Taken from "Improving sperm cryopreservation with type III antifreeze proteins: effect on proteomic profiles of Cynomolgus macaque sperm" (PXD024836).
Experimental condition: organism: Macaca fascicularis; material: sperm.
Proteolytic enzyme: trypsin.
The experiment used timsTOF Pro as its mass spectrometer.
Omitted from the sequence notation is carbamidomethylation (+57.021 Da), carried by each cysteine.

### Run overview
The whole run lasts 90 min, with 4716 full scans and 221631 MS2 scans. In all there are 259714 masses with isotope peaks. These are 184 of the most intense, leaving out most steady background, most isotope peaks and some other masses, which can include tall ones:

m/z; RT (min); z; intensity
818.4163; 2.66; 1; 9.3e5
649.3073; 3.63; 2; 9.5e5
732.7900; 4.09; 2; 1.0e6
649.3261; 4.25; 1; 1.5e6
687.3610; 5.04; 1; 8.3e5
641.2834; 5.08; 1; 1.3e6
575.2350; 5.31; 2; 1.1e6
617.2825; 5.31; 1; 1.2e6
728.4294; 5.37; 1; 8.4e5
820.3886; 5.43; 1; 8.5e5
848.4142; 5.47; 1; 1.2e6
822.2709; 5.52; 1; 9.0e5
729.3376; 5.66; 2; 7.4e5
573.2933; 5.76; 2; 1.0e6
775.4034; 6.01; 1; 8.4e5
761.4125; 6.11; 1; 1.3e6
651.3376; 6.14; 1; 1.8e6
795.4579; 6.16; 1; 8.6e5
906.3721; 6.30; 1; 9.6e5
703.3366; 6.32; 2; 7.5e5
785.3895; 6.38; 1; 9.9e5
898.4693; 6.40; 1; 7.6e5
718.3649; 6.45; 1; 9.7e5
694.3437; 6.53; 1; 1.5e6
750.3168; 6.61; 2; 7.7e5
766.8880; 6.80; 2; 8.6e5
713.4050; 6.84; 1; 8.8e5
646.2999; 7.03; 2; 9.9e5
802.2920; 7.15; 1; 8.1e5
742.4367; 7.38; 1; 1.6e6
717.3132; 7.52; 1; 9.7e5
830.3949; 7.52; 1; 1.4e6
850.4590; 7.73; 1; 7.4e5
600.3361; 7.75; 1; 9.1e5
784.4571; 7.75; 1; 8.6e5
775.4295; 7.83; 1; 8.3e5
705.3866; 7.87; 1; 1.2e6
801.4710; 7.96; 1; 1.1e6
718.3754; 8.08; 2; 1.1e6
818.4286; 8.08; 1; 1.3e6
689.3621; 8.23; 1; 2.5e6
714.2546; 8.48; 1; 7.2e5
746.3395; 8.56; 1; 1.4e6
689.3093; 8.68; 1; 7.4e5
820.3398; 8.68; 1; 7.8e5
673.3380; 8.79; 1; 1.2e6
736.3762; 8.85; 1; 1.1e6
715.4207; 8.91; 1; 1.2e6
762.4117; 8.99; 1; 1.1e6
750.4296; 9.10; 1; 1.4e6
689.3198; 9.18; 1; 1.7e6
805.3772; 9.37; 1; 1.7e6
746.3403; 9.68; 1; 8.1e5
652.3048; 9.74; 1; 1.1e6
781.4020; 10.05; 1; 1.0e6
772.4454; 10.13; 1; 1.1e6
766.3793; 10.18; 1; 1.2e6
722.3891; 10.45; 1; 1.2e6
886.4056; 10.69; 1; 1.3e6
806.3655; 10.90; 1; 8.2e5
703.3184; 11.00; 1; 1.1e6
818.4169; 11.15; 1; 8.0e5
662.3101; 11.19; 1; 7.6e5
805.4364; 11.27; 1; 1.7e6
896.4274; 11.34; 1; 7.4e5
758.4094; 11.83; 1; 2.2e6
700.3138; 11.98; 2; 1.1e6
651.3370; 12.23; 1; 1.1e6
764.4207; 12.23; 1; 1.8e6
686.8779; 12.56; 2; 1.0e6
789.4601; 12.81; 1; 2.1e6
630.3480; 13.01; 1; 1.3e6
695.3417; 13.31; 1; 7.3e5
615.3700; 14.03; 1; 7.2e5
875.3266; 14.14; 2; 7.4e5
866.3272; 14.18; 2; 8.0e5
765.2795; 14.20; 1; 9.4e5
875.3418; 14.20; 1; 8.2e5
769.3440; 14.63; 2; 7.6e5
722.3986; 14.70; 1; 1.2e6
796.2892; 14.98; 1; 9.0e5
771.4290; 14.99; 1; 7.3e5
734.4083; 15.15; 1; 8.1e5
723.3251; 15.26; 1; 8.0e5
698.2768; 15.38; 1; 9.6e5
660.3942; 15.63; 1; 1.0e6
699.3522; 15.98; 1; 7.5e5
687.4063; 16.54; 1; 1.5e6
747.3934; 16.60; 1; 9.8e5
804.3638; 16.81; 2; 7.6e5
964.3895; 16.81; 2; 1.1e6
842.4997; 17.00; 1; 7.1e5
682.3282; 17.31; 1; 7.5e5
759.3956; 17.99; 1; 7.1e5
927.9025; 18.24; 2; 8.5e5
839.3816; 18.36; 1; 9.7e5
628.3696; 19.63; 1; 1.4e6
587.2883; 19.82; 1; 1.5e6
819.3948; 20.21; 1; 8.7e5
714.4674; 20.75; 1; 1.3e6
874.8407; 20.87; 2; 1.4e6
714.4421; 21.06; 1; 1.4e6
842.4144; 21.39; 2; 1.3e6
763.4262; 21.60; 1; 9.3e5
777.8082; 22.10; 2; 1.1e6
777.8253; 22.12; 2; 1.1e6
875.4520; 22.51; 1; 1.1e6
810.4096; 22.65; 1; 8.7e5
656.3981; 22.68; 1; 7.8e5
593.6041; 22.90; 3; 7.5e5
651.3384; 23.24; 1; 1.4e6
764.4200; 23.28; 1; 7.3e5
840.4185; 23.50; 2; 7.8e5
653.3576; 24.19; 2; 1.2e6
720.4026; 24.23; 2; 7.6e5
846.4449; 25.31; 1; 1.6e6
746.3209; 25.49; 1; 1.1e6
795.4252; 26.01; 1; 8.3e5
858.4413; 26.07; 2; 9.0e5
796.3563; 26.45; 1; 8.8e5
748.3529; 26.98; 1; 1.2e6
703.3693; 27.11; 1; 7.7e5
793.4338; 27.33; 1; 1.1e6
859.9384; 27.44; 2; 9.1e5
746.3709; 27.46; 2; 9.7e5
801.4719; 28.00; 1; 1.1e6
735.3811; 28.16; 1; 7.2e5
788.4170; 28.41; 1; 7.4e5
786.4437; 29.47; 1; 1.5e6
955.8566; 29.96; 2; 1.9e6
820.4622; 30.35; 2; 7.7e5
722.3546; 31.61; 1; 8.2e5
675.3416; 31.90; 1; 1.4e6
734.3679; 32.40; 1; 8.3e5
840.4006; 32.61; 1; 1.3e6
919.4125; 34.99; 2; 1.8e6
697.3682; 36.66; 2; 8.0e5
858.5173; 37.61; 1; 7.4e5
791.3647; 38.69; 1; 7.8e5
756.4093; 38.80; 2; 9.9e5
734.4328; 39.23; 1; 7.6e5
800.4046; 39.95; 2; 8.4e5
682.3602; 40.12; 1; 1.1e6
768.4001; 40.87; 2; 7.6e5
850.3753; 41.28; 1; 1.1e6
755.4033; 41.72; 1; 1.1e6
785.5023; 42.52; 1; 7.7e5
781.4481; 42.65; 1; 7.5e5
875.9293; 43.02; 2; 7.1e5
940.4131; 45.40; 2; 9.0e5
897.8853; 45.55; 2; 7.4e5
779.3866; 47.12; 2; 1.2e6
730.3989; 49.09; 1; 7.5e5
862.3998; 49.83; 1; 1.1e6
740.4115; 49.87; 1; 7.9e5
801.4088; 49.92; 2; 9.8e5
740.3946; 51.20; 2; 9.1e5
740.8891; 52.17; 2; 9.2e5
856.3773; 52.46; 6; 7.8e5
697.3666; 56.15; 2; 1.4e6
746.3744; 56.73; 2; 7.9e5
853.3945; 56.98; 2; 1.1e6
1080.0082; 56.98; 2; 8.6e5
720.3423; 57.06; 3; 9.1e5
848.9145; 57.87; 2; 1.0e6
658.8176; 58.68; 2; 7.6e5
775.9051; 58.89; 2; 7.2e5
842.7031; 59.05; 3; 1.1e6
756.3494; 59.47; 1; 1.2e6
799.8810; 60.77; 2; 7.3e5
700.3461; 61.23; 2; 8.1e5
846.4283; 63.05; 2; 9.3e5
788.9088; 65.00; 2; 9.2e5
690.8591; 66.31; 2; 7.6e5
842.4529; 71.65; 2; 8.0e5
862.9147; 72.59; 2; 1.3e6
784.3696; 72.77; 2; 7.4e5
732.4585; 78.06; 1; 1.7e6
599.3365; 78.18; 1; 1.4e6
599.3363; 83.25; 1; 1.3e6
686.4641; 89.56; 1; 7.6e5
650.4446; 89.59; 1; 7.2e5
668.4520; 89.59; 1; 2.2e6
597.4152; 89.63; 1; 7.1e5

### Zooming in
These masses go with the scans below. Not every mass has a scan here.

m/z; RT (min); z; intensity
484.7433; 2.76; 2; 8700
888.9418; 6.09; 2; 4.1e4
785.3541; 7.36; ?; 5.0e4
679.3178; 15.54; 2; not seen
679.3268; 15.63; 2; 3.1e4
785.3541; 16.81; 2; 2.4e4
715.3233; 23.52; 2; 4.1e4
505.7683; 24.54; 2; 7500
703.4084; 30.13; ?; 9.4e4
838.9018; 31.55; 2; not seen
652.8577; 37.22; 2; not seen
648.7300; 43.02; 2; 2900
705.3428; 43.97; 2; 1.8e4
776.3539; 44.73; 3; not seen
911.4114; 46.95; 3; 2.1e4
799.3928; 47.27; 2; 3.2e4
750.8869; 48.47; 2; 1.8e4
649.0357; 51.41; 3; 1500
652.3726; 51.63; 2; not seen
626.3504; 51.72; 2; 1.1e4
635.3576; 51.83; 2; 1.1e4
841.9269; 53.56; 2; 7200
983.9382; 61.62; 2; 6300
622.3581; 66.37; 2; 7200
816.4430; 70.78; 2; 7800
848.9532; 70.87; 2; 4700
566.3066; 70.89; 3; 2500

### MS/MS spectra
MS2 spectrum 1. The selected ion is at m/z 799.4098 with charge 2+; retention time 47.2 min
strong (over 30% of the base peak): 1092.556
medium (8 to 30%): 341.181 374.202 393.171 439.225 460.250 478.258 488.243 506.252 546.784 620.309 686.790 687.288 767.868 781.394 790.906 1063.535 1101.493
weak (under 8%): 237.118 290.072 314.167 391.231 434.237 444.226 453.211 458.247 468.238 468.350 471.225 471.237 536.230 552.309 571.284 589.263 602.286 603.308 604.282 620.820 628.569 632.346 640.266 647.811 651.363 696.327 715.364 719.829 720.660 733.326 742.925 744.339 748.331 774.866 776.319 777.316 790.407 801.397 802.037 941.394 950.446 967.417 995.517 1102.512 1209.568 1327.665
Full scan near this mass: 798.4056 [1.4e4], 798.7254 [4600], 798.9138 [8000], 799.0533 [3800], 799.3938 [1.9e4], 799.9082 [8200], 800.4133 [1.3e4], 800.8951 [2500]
Rank 1: GLTSFPENTVITYR 0.90
Fragment annotation:
y(3)	439.225
y(4)	552.309
y(8)	995.517
y(9)	1092.556
y(9)++	546.784
y(10)++	620.309
b(5)	506.252
b(6)	603.308
b(4)-H2O	341.181
b(5)-H2O	488.243
a(5)	478.258
parent-H2O++	790.407

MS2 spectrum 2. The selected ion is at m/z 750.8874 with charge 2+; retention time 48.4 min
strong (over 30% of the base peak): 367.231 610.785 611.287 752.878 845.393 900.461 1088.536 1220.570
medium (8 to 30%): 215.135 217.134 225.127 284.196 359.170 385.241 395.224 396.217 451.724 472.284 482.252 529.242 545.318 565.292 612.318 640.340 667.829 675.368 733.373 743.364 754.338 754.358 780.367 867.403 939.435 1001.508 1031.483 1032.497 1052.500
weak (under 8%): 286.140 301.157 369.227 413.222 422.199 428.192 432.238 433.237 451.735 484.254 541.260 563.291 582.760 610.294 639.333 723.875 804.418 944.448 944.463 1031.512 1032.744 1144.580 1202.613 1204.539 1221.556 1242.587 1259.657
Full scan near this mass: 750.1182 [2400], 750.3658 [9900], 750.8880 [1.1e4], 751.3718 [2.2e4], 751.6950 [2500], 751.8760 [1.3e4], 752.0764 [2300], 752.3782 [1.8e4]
Rank 1: ELGISTPEELGLDK 0.85
Fragment annotation:
y(4)	432.238
y(8)	900.461
y(9)	1001.508
y(10)	1088.536
b(2)-H2O	225.127
b(4)-H2O	395.224
b(5)-H2O	482.252

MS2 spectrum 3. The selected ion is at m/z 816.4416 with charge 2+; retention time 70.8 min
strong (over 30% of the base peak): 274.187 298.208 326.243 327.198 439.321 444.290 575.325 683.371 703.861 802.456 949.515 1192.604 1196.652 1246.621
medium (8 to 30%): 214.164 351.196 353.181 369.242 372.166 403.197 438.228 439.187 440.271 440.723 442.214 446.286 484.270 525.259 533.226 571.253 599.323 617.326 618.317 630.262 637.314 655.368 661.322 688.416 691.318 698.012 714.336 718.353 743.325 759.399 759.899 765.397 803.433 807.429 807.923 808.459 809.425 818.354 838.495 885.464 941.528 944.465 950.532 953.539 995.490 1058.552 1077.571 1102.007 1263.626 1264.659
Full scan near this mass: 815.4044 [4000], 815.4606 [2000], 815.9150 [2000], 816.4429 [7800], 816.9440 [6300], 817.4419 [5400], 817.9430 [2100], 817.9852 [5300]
Rank 1: LLAAADQFNIMGIVR 0.99
Fragment annotation:
y(2)	274.187
y(4)	444.290
y(5)	575.325
y(6)	688.416
y(7)	802.456
y(8)	949.515
y(9)	1077.571
y(10)	1192.604
y(11)	1263.626
y(14)++	759.899
b(3)	298.208
b(4)	369.242
b(7)	683.371
b(9)	944.465
y(11)-NH3	1246.621
a(7)	655.368
parent-H2O++	807.429
parent-NH3++	807.923
int LAAA	327.198

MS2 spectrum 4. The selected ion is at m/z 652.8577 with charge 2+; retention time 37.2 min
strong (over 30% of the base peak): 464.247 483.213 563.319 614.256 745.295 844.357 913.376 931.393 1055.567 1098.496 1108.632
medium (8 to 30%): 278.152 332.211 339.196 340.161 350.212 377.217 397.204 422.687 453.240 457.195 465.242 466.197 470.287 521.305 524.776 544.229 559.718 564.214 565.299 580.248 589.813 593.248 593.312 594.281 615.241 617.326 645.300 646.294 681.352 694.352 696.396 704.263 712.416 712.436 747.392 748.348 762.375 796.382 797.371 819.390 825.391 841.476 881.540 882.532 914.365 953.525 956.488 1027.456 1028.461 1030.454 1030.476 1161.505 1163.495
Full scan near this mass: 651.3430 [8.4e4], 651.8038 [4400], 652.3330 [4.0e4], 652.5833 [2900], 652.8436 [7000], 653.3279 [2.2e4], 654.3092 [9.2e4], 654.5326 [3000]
Rank 1: PLLKPYESVMK 0.25
Fragment annotation:
y(2)	278.152
y(3)	377.217
y(4)	464.247
b(6)	712.436
b(7)	841.476

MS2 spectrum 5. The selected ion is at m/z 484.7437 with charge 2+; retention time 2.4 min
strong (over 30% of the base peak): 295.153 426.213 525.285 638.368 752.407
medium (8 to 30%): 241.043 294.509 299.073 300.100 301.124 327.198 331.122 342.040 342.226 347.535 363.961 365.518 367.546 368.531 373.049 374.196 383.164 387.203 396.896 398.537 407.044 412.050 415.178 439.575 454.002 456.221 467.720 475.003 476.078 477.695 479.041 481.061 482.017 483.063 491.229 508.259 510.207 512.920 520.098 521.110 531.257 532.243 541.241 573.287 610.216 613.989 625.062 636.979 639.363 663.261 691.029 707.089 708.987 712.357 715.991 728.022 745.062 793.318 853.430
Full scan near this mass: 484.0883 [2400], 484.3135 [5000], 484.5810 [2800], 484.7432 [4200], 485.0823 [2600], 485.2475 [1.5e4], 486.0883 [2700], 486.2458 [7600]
Rank 1: TDNLVNHR 0.99
Fragment annotation:
y(3)	426.213
y(4)	525.285
y(5)	638.368
y(6)	752.407
b(3)	331.122
y(4)-NH3	508.259
int NLV	327.198

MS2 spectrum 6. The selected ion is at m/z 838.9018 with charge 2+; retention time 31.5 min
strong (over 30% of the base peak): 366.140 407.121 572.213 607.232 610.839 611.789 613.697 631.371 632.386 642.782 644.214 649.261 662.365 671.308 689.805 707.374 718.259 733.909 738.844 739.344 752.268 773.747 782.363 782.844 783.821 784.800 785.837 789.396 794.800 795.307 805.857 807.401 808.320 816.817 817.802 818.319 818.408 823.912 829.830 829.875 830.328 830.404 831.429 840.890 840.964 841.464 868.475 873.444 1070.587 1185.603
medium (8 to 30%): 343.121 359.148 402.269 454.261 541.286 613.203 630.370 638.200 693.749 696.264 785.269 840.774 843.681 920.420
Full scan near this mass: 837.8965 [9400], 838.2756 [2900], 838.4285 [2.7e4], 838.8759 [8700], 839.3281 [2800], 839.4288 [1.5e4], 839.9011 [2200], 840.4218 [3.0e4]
Rank 1: LSM[Oxidation]GSDPTNQIDALAK 0.80
Fragment annotation:
y(4)	402.269
y(6)	630.370
y(10)	1070.587
y(11)	1185.603
y(14)++	738.844
y(15)++	782.363
b(6)	607.232
parent-NH3++	830.404

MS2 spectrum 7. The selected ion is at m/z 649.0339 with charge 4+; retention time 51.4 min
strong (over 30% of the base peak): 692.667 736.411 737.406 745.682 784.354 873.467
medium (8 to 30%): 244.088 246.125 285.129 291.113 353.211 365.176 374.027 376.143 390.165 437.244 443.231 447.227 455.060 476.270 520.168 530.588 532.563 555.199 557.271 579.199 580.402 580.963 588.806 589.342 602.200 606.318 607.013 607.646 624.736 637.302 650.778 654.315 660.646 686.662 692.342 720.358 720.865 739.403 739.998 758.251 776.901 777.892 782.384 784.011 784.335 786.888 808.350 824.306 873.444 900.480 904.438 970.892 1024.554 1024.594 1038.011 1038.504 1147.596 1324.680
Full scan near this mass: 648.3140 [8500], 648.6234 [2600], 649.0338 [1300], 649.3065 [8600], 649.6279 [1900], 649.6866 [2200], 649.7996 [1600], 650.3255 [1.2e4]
Rank 1: N[Deamidated]GADCPCHQLDNLSHHFLIMGR 0.85
Fragment annotation:
y(4)	476.270
y(5)	589.342
y(6)	736.411
y(7)	873.467
y(7)++	437.244
y(11)	1324.680
y(12)++	720.358
y(13)++	776.901
y(17)++	1038.011
y(17)+++	692.342
y(18)+++	745.682
y(19)+++	784.011
b(3)	244.088
y(12)++ isotope	720.865
y(17)++ isotope	1038.504

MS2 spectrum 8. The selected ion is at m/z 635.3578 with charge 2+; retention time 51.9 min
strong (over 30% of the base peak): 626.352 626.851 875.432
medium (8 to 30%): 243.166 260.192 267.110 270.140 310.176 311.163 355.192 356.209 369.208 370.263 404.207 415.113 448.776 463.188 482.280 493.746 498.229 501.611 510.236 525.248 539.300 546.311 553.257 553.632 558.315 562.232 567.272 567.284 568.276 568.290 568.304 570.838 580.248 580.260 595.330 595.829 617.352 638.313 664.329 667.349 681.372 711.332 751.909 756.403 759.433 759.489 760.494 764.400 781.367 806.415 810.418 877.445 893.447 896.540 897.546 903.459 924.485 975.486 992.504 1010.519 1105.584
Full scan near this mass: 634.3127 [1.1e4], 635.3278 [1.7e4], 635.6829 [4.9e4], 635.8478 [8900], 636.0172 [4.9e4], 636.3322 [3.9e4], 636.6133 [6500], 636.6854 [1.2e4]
Rank 1: EPFHSILSVLK 0.90
Fragment annotation:
y(2)	260.192
y(7)	759.489
y(8)	896.540
y(8)++	448.776
y(10)++	570.838
b(6)	711.332
b(9)	1010.519
y(2)-NH3	243.166
b(5)-H2O	580.248
b(7)-H2O	806.415
b(8)-H2O	893.447
b(9)-H2O	992.504
b(10)-H2O	1105.584
parent-H2O++	626.352
parent-NH3++	626.851

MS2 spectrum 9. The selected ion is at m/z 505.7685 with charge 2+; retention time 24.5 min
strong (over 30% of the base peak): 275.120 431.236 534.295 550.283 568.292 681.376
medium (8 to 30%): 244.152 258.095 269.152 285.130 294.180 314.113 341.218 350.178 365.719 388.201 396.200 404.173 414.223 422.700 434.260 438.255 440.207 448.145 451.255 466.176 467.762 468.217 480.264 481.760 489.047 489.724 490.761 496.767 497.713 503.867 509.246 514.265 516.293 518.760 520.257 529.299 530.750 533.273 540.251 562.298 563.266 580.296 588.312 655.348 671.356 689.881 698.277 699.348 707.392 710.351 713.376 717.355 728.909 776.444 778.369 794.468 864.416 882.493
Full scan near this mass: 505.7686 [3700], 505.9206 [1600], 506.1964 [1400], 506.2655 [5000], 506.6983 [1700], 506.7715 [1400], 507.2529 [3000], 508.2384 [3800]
Rank 1: ESLIHHFK 0.99
Fragment annotation:
y(2)	294.180
y(3)	431.236
y(4)	568.292
y(5)	681.376
y(6)	794.468
b(5)	580.296
b(6)	717.355
b(7)	864.416
y(4)-H2O	550.283
b(5)-H2O	562.298
b(6)-H2O	699.348
b(6)-H2O++	350.178
parent-H2O++	496.767

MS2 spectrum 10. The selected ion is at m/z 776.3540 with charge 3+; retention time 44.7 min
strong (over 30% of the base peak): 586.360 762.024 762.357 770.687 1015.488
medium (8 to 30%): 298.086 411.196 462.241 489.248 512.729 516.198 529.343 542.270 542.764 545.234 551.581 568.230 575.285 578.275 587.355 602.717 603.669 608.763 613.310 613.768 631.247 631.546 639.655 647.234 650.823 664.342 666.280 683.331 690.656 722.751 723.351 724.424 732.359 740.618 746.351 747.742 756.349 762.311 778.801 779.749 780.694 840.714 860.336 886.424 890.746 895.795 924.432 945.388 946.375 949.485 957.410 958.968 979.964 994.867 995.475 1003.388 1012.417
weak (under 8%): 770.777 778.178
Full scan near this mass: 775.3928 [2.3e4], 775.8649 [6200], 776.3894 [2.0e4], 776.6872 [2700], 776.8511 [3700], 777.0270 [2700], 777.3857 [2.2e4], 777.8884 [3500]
Rank 1: CHAFEK[Carbamyl]EWIECAHGIGAIR 0.40
Fragment annotation:
y(5)	529.343
y(6)	586.360
y(10)++	542.270
y(16)++	979.964
y(17)++	1015.488
b(4)	516.198
b(7)	945.388
y(12)-NH3++	683.331
b(9)-H2O++	613.768
parent-NH3+++	770.687

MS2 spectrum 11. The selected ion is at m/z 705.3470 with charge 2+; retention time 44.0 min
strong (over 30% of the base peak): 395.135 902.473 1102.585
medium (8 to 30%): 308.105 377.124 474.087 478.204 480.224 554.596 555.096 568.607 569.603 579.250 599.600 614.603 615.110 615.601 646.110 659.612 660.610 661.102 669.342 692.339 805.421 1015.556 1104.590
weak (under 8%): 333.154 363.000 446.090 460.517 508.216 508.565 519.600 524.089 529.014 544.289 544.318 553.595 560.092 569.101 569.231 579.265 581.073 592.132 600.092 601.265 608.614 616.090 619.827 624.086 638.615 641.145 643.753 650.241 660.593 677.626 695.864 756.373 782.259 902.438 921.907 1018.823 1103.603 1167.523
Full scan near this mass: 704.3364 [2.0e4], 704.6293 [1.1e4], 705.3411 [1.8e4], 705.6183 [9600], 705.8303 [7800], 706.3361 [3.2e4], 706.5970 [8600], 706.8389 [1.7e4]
Rank 1: FCSLPIITEDSK 0.99
Fragment annotation:
y(4)	478.204
y(5)	579.250
y(6)	692.339
y(7)	805.421
y(8)	902.473
y(9)	1015.556
y(10)	1102.585
b(2)	308.105
b(3)	395.135
b(4)	508.216
b(3)-H2O	377.124
a(4)	480.224
int PIITED	669.342

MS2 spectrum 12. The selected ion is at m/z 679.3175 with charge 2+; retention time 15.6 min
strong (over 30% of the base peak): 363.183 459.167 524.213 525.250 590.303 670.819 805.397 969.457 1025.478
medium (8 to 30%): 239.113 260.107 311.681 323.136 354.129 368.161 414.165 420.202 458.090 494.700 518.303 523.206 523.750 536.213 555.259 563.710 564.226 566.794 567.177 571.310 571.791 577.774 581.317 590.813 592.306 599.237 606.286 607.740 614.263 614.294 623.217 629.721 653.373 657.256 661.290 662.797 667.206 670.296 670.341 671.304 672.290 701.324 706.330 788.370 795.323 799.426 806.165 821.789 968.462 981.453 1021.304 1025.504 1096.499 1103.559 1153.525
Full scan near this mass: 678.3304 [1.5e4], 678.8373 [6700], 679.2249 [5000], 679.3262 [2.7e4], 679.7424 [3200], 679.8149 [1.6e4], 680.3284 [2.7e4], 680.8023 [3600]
Rank 1: FGQGYSQGLGTDK 0.99
Fragment annotation:
y(3)	363.183
y(4)	420.202
y(6)	590.303
y(8)	805.397
y(9)	968.462
y(10)	1025.478
y(11)	1153.525
b(11)	1096.499
y(8)-NH3	788.370
b(5)-NH3	536.213
parent-NH3++	670.819

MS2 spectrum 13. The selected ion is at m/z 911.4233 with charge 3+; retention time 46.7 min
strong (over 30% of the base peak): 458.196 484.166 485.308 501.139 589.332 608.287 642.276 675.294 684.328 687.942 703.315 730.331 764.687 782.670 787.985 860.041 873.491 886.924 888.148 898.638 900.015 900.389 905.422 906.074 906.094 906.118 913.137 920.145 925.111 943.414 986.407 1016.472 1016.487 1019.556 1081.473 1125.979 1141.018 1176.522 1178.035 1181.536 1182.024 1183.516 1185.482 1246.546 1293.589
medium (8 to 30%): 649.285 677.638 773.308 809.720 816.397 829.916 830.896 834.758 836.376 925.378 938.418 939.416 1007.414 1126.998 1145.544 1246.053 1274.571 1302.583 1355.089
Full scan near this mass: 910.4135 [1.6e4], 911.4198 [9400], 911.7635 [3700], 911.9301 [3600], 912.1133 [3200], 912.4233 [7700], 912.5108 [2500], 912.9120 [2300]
Rank 1: KIELDTFSECVHEAIQENQEQGK 0.90
Fragment annotation:
y(16)++	943.414
y(20)++	1181.536
y(21)++	1246.053
y(22)++	1302.583
b(15)++	886.924
b(22)++	1293.589
parent-H2O+++	905.422
y(21)++ isotope	1246.546

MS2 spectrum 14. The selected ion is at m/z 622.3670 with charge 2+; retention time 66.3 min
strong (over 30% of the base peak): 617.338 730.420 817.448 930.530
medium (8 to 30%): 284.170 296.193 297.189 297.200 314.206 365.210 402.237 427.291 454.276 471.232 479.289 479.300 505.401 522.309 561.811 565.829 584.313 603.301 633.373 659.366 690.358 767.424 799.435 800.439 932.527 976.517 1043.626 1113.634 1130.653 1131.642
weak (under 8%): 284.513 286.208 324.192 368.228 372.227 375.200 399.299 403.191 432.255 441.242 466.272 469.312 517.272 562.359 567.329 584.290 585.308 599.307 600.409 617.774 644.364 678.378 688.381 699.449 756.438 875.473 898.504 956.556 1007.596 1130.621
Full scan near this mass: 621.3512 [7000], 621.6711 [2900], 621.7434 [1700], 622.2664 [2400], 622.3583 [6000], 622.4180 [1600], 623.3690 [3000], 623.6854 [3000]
Rank 1: LSLLSLYGIHK 0.99
Fragment annotation:
y(2)	284.170
y(4)	454.276
y(5)	617.338
y(6)	730.420
y(7)	817.448
y(8)	930.530
y(9)	1043.626
y(9)++	522.309
y(10)	1130.653
y(10)++	565.829
b(3)	314.206
b(4)	427.291
y(7)-H2O	799.435
y(7)-NH3	800.439
y(10)-NH3	1113.634
b(3)-H2O	296.193
a(3)	286.208
int YGIH	471.232

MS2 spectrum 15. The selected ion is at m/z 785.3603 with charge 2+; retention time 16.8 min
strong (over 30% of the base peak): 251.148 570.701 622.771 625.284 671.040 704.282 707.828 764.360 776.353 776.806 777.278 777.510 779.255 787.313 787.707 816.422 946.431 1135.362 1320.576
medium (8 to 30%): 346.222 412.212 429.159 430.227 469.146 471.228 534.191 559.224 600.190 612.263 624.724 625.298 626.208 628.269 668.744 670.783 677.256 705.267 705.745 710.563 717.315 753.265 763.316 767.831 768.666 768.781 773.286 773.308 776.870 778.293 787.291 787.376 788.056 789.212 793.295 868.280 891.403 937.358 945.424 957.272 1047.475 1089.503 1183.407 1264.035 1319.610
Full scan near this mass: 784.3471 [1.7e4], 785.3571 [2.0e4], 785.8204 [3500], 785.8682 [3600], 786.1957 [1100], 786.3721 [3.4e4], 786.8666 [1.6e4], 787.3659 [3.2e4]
Rank 1: unassigned

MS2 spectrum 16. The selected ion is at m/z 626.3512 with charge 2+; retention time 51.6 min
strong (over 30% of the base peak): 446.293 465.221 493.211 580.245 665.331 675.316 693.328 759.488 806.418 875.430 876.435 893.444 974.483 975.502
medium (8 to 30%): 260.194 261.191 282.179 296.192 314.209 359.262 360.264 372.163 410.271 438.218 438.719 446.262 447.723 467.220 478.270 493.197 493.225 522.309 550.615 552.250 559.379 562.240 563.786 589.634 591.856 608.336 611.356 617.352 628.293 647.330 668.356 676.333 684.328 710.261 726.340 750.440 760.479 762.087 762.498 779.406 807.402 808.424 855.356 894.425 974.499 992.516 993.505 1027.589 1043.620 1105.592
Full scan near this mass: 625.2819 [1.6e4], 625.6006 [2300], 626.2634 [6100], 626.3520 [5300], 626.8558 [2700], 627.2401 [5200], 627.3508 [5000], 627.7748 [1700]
Against scan 8, the neutral mass is about 18.01 Da lighter. The peaks in common include scan 8's y(2) and y(7). Moved by the same mass: that scan's b(6) to 693.328, b(9) to 992.516.
Rank 1: [Glu->pyro-Glu]-EPFHSILSVLK 0.70
Fragment annotation:
y(2)	260.194
y(3)	359.262
y(4)	446.293
y(5)	559.379
y(7)	759.488
y(9)	1043.620
y(9)++	522.309
b(4)	493.211
b(5)	580.245
b(6)	693.328
b(7)	806.418
b(8)	893.444
b(9)	992.516
b(10)	1105.592
b(5)-H2O	562.240
b(6)-H2O	675.316
b(8)-H2O	875.430
b(8)-H2O++	438.218
b(9)-H2O	974.499
a(4)	465.221
a(5)	552.250
a(6)	665.331
parent-H2O++	617.352
int FHS	372.163
b(8)-H2O isotope	876.435

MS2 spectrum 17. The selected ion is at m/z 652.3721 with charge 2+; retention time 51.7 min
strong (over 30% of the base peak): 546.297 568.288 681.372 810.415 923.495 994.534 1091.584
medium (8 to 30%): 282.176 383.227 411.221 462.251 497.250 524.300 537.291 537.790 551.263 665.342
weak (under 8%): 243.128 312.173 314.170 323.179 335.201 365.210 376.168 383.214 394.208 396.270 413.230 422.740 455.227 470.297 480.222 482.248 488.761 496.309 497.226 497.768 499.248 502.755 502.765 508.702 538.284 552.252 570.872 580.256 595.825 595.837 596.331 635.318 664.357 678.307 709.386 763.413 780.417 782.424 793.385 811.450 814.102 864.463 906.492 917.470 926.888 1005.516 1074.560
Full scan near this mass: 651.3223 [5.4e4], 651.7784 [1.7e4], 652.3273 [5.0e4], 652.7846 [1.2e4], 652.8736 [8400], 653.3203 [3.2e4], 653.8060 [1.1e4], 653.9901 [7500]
Rank 1: IVPALEIANAHR 0.99
Fragment annotation:
y(2)	312.173
y(3)	383.214
y(4)	497.250
y(5)	568.288
y(6)	681.372
y(7)	810.415
y(8)	923.495
y(8)++	462.251
y(9)	994.534
y(9)++	497.768
y(10)	1091.584
y(10)++	546.297
y(11)++	595.837
y(4)-NH3	480.222
y(5)-NH3	551.263
y(7)-NH3	793.385
y(9)-H2O++	488.761
y(10)-NH3	1074.560
y(10)-H2O++	537.291
y(10)-NH3++	537.790
int PAL	282.176
int ALE	314.170
int PALE	411.221
int PALEI	524.300

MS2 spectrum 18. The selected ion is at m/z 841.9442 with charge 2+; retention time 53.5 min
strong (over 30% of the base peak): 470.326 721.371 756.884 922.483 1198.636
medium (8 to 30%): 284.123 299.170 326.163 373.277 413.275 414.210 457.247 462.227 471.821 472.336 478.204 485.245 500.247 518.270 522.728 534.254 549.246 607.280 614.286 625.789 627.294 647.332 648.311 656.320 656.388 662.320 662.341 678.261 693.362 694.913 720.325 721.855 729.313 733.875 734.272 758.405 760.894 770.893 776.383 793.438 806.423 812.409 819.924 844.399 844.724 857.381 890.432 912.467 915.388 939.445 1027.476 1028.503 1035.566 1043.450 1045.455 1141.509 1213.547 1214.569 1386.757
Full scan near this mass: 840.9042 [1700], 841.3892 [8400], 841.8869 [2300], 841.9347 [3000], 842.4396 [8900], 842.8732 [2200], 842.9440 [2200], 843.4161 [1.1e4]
Rank 1: AVAGWYLEHADPLLK 0.99
Fragment annotation:
y(3)	373.277
y(4)	470.326
y(6)	656.388
y(7)	793.438
y(8)	922.483
y(9)	1035.566
y(10)	1198.636
y(12)++	721.371
y(13)++	756.884
y(14)++	806.423
b(4)	299.170
b(5)	485.245
b(6)	648.311
b(8)	890.432
b(9)	1027.476
b(11)	1213.547
b(11)++	607.280
int ADP	284.123
int VAGW	414.210
int AGWY	478.204

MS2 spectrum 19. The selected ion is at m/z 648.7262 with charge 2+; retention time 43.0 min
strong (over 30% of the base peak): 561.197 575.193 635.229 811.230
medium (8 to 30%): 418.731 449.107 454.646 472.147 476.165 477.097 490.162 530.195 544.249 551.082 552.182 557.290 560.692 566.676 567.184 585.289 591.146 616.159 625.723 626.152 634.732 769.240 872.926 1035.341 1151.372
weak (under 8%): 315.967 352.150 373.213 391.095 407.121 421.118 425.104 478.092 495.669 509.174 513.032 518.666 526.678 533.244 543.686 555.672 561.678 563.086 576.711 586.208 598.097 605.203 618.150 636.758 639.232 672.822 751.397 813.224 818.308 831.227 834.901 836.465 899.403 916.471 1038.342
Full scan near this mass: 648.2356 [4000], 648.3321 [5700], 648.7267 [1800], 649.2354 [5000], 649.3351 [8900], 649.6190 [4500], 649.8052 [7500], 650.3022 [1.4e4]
Rank 1: no confident match

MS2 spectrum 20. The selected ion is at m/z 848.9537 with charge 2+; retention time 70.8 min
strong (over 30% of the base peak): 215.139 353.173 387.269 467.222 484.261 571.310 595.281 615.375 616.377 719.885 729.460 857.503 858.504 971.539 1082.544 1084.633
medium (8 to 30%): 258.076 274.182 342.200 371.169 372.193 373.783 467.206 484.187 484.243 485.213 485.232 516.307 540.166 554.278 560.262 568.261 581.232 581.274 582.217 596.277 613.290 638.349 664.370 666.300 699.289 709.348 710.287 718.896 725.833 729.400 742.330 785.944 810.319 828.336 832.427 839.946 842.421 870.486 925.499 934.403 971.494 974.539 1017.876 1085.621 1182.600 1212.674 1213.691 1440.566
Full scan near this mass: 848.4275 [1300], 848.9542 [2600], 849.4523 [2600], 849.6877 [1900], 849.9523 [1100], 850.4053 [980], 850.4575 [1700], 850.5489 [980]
Rank 1: ELQNQLNEIVELVR 0.99
Fragment annotation:
y(2)	274.182
y(3)	387.269
y(4)	516.307
y(5)	615.375
y(7)	857.503
y(8)	971.539
y(9)	1084.633
y(10)	1212.674
b(4)	485.232
b(5)	613.290
b(9)	1082.544
y(12)-H2O++	718.896
b(3)-H2O	353.173
b(4)-H2O	467.222
b(5)-H2O	595.281
b(5)-NH3	596.277
b(6)-NH3	709.348
a(2)	215.139
parent-H2O++	839.946
int EIV	342.200
y(7) isotope	858.504

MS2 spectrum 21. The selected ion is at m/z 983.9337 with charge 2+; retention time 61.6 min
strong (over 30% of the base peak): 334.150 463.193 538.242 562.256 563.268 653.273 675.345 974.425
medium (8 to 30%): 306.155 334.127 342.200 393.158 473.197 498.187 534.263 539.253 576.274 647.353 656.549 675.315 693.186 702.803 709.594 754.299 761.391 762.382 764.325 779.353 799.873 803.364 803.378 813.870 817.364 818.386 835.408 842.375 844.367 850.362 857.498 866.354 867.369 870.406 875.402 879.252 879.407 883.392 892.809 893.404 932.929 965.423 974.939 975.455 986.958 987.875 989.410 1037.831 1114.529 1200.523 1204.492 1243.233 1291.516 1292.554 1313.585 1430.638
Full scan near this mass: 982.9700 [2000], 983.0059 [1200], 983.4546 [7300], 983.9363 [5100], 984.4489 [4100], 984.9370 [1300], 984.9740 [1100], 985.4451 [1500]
Rank 1: none found

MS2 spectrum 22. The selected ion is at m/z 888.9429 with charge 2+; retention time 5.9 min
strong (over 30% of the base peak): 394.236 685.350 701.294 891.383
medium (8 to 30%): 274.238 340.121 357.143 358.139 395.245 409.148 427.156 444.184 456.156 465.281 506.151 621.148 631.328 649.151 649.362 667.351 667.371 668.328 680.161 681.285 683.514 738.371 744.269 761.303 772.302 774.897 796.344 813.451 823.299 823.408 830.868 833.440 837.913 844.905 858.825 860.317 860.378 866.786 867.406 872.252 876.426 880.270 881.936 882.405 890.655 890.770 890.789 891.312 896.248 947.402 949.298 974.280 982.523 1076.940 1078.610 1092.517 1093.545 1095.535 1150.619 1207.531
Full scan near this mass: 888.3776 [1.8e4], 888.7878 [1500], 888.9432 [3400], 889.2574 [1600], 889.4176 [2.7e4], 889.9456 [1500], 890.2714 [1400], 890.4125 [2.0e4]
Rank 1: NNQSPSAPPAKPPSTQR 0.75
Fragment annotation:
y(6)	685.350
y(7)	813.451
y(10)	1078.610
y(13)++	667.371
y(15)++	774.897
b(3)	357.143
b(4)	444.184
b(8)	796.344
b(11)	1092.517
y(6)-H2O	667.351
y(6)-NH3	668.328
y(16)-NH3++	823.408
b(3)-NH3	340.121
b(4)-NH3	427.156
b(7)-H2O	681.285
b(10)-NH3	947.402

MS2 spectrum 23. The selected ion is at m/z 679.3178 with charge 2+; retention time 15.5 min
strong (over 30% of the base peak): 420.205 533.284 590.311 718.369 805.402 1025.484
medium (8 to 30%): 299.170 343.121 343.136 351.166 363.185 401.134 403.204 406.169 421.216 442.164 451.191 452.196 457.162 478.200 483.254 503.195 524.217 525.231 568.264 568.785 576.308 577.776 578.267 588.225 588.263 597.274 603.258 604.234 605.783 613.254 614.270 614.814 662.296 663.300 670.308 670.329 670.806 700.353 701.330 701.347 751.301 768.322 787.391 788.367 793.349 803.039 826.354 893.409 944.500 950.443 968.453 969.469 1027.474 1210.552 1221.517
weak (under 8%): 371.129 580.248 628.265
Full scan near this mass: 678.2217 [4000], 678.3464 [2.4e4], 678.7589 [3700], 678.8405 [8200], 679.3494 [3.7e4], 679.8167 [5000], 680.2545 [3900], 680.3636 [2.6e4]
The same precursor as scan 12 and at about the same time. The peaks in common include scan 12's y(3), y(4), y(6), y(8), y(9) and y(10).
Rank 1: FGQGYSQGLGTDK 0.99
Fragment annotation:
y(3)	363.185
y(4)	420.205
y(5)	533.284
y(6)	590.311
y(7)	718.369
y(8)	805.402
y(8)++	403.204
y(9)	968.453
y(10)	1025.484
y(12)	1210.552
y(12)++	605.783
b(7)	768.322
y(7)-H2O	700.353
y(7)-NH3	701.347
y(8)-H2O	787.391
y(8)-NH3	788.367
y(9)-H2O	950.443
y(11)-H2O++	568.264
y(12)-NH3++	597.274
b(7)-NH3	751.301
parent-H2O++	670.308
parent-NH3++	670.806
int QGL	299.170
int GQGY	406.169

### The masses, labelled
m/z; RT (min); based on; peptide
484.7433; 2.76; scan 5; TDNLVNHR
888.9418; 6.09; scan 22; NNQSPSAPPAKPPSTQR (uncertain)
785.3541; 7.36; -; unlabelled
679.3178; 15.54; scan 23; FGQGYSQGLGTDK
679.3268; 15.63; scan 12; FGQGYSQGLGTDK
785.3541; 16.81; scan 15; unlabelled
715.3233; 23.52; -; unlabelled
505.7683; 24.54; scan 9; ESLIHHFK
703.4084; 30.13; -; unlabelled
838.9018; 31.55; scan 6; LSM[Oxidation]GSDPTNQIDALAK (uncertain)
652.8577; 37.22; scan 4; PLLKPYESVMK (only a guess)
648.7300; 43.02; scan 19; unlabelled
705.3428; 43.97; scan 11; FCSLPIITEDSK
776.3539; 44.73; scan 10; CHAFEK[Carbamyl]EWIECAHGIGAIR (only a guess)
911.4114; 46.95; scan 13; KIELDTFSECVHEAIQENQEQGK
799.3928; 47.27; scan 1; GLTSFPENTVITYR
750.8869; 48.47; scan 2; ELGISTPEELGLDK
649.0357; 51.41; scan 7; N[Deamidated]GADCPCHQLDNLSHHFLIMGR
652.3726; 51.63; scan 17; IVPALEIANAHR
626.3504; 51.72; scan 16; [Glu->pyro-Glu]-EPFHSILSVLK (uncertain)
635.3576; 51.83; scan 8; EPFHSILSVLK
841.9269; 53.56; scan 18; AVAGWYLEHADPLLK
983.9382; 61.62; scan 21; unlabelled
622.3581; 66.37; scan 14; LSLLSLYGIHK
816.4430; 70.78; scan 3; LLAAADQFNIMGIVR
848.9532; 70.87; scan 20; ELQNQLNEIVELVR
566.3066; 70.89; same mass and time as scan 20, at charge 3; ELQNQLNEIVELVR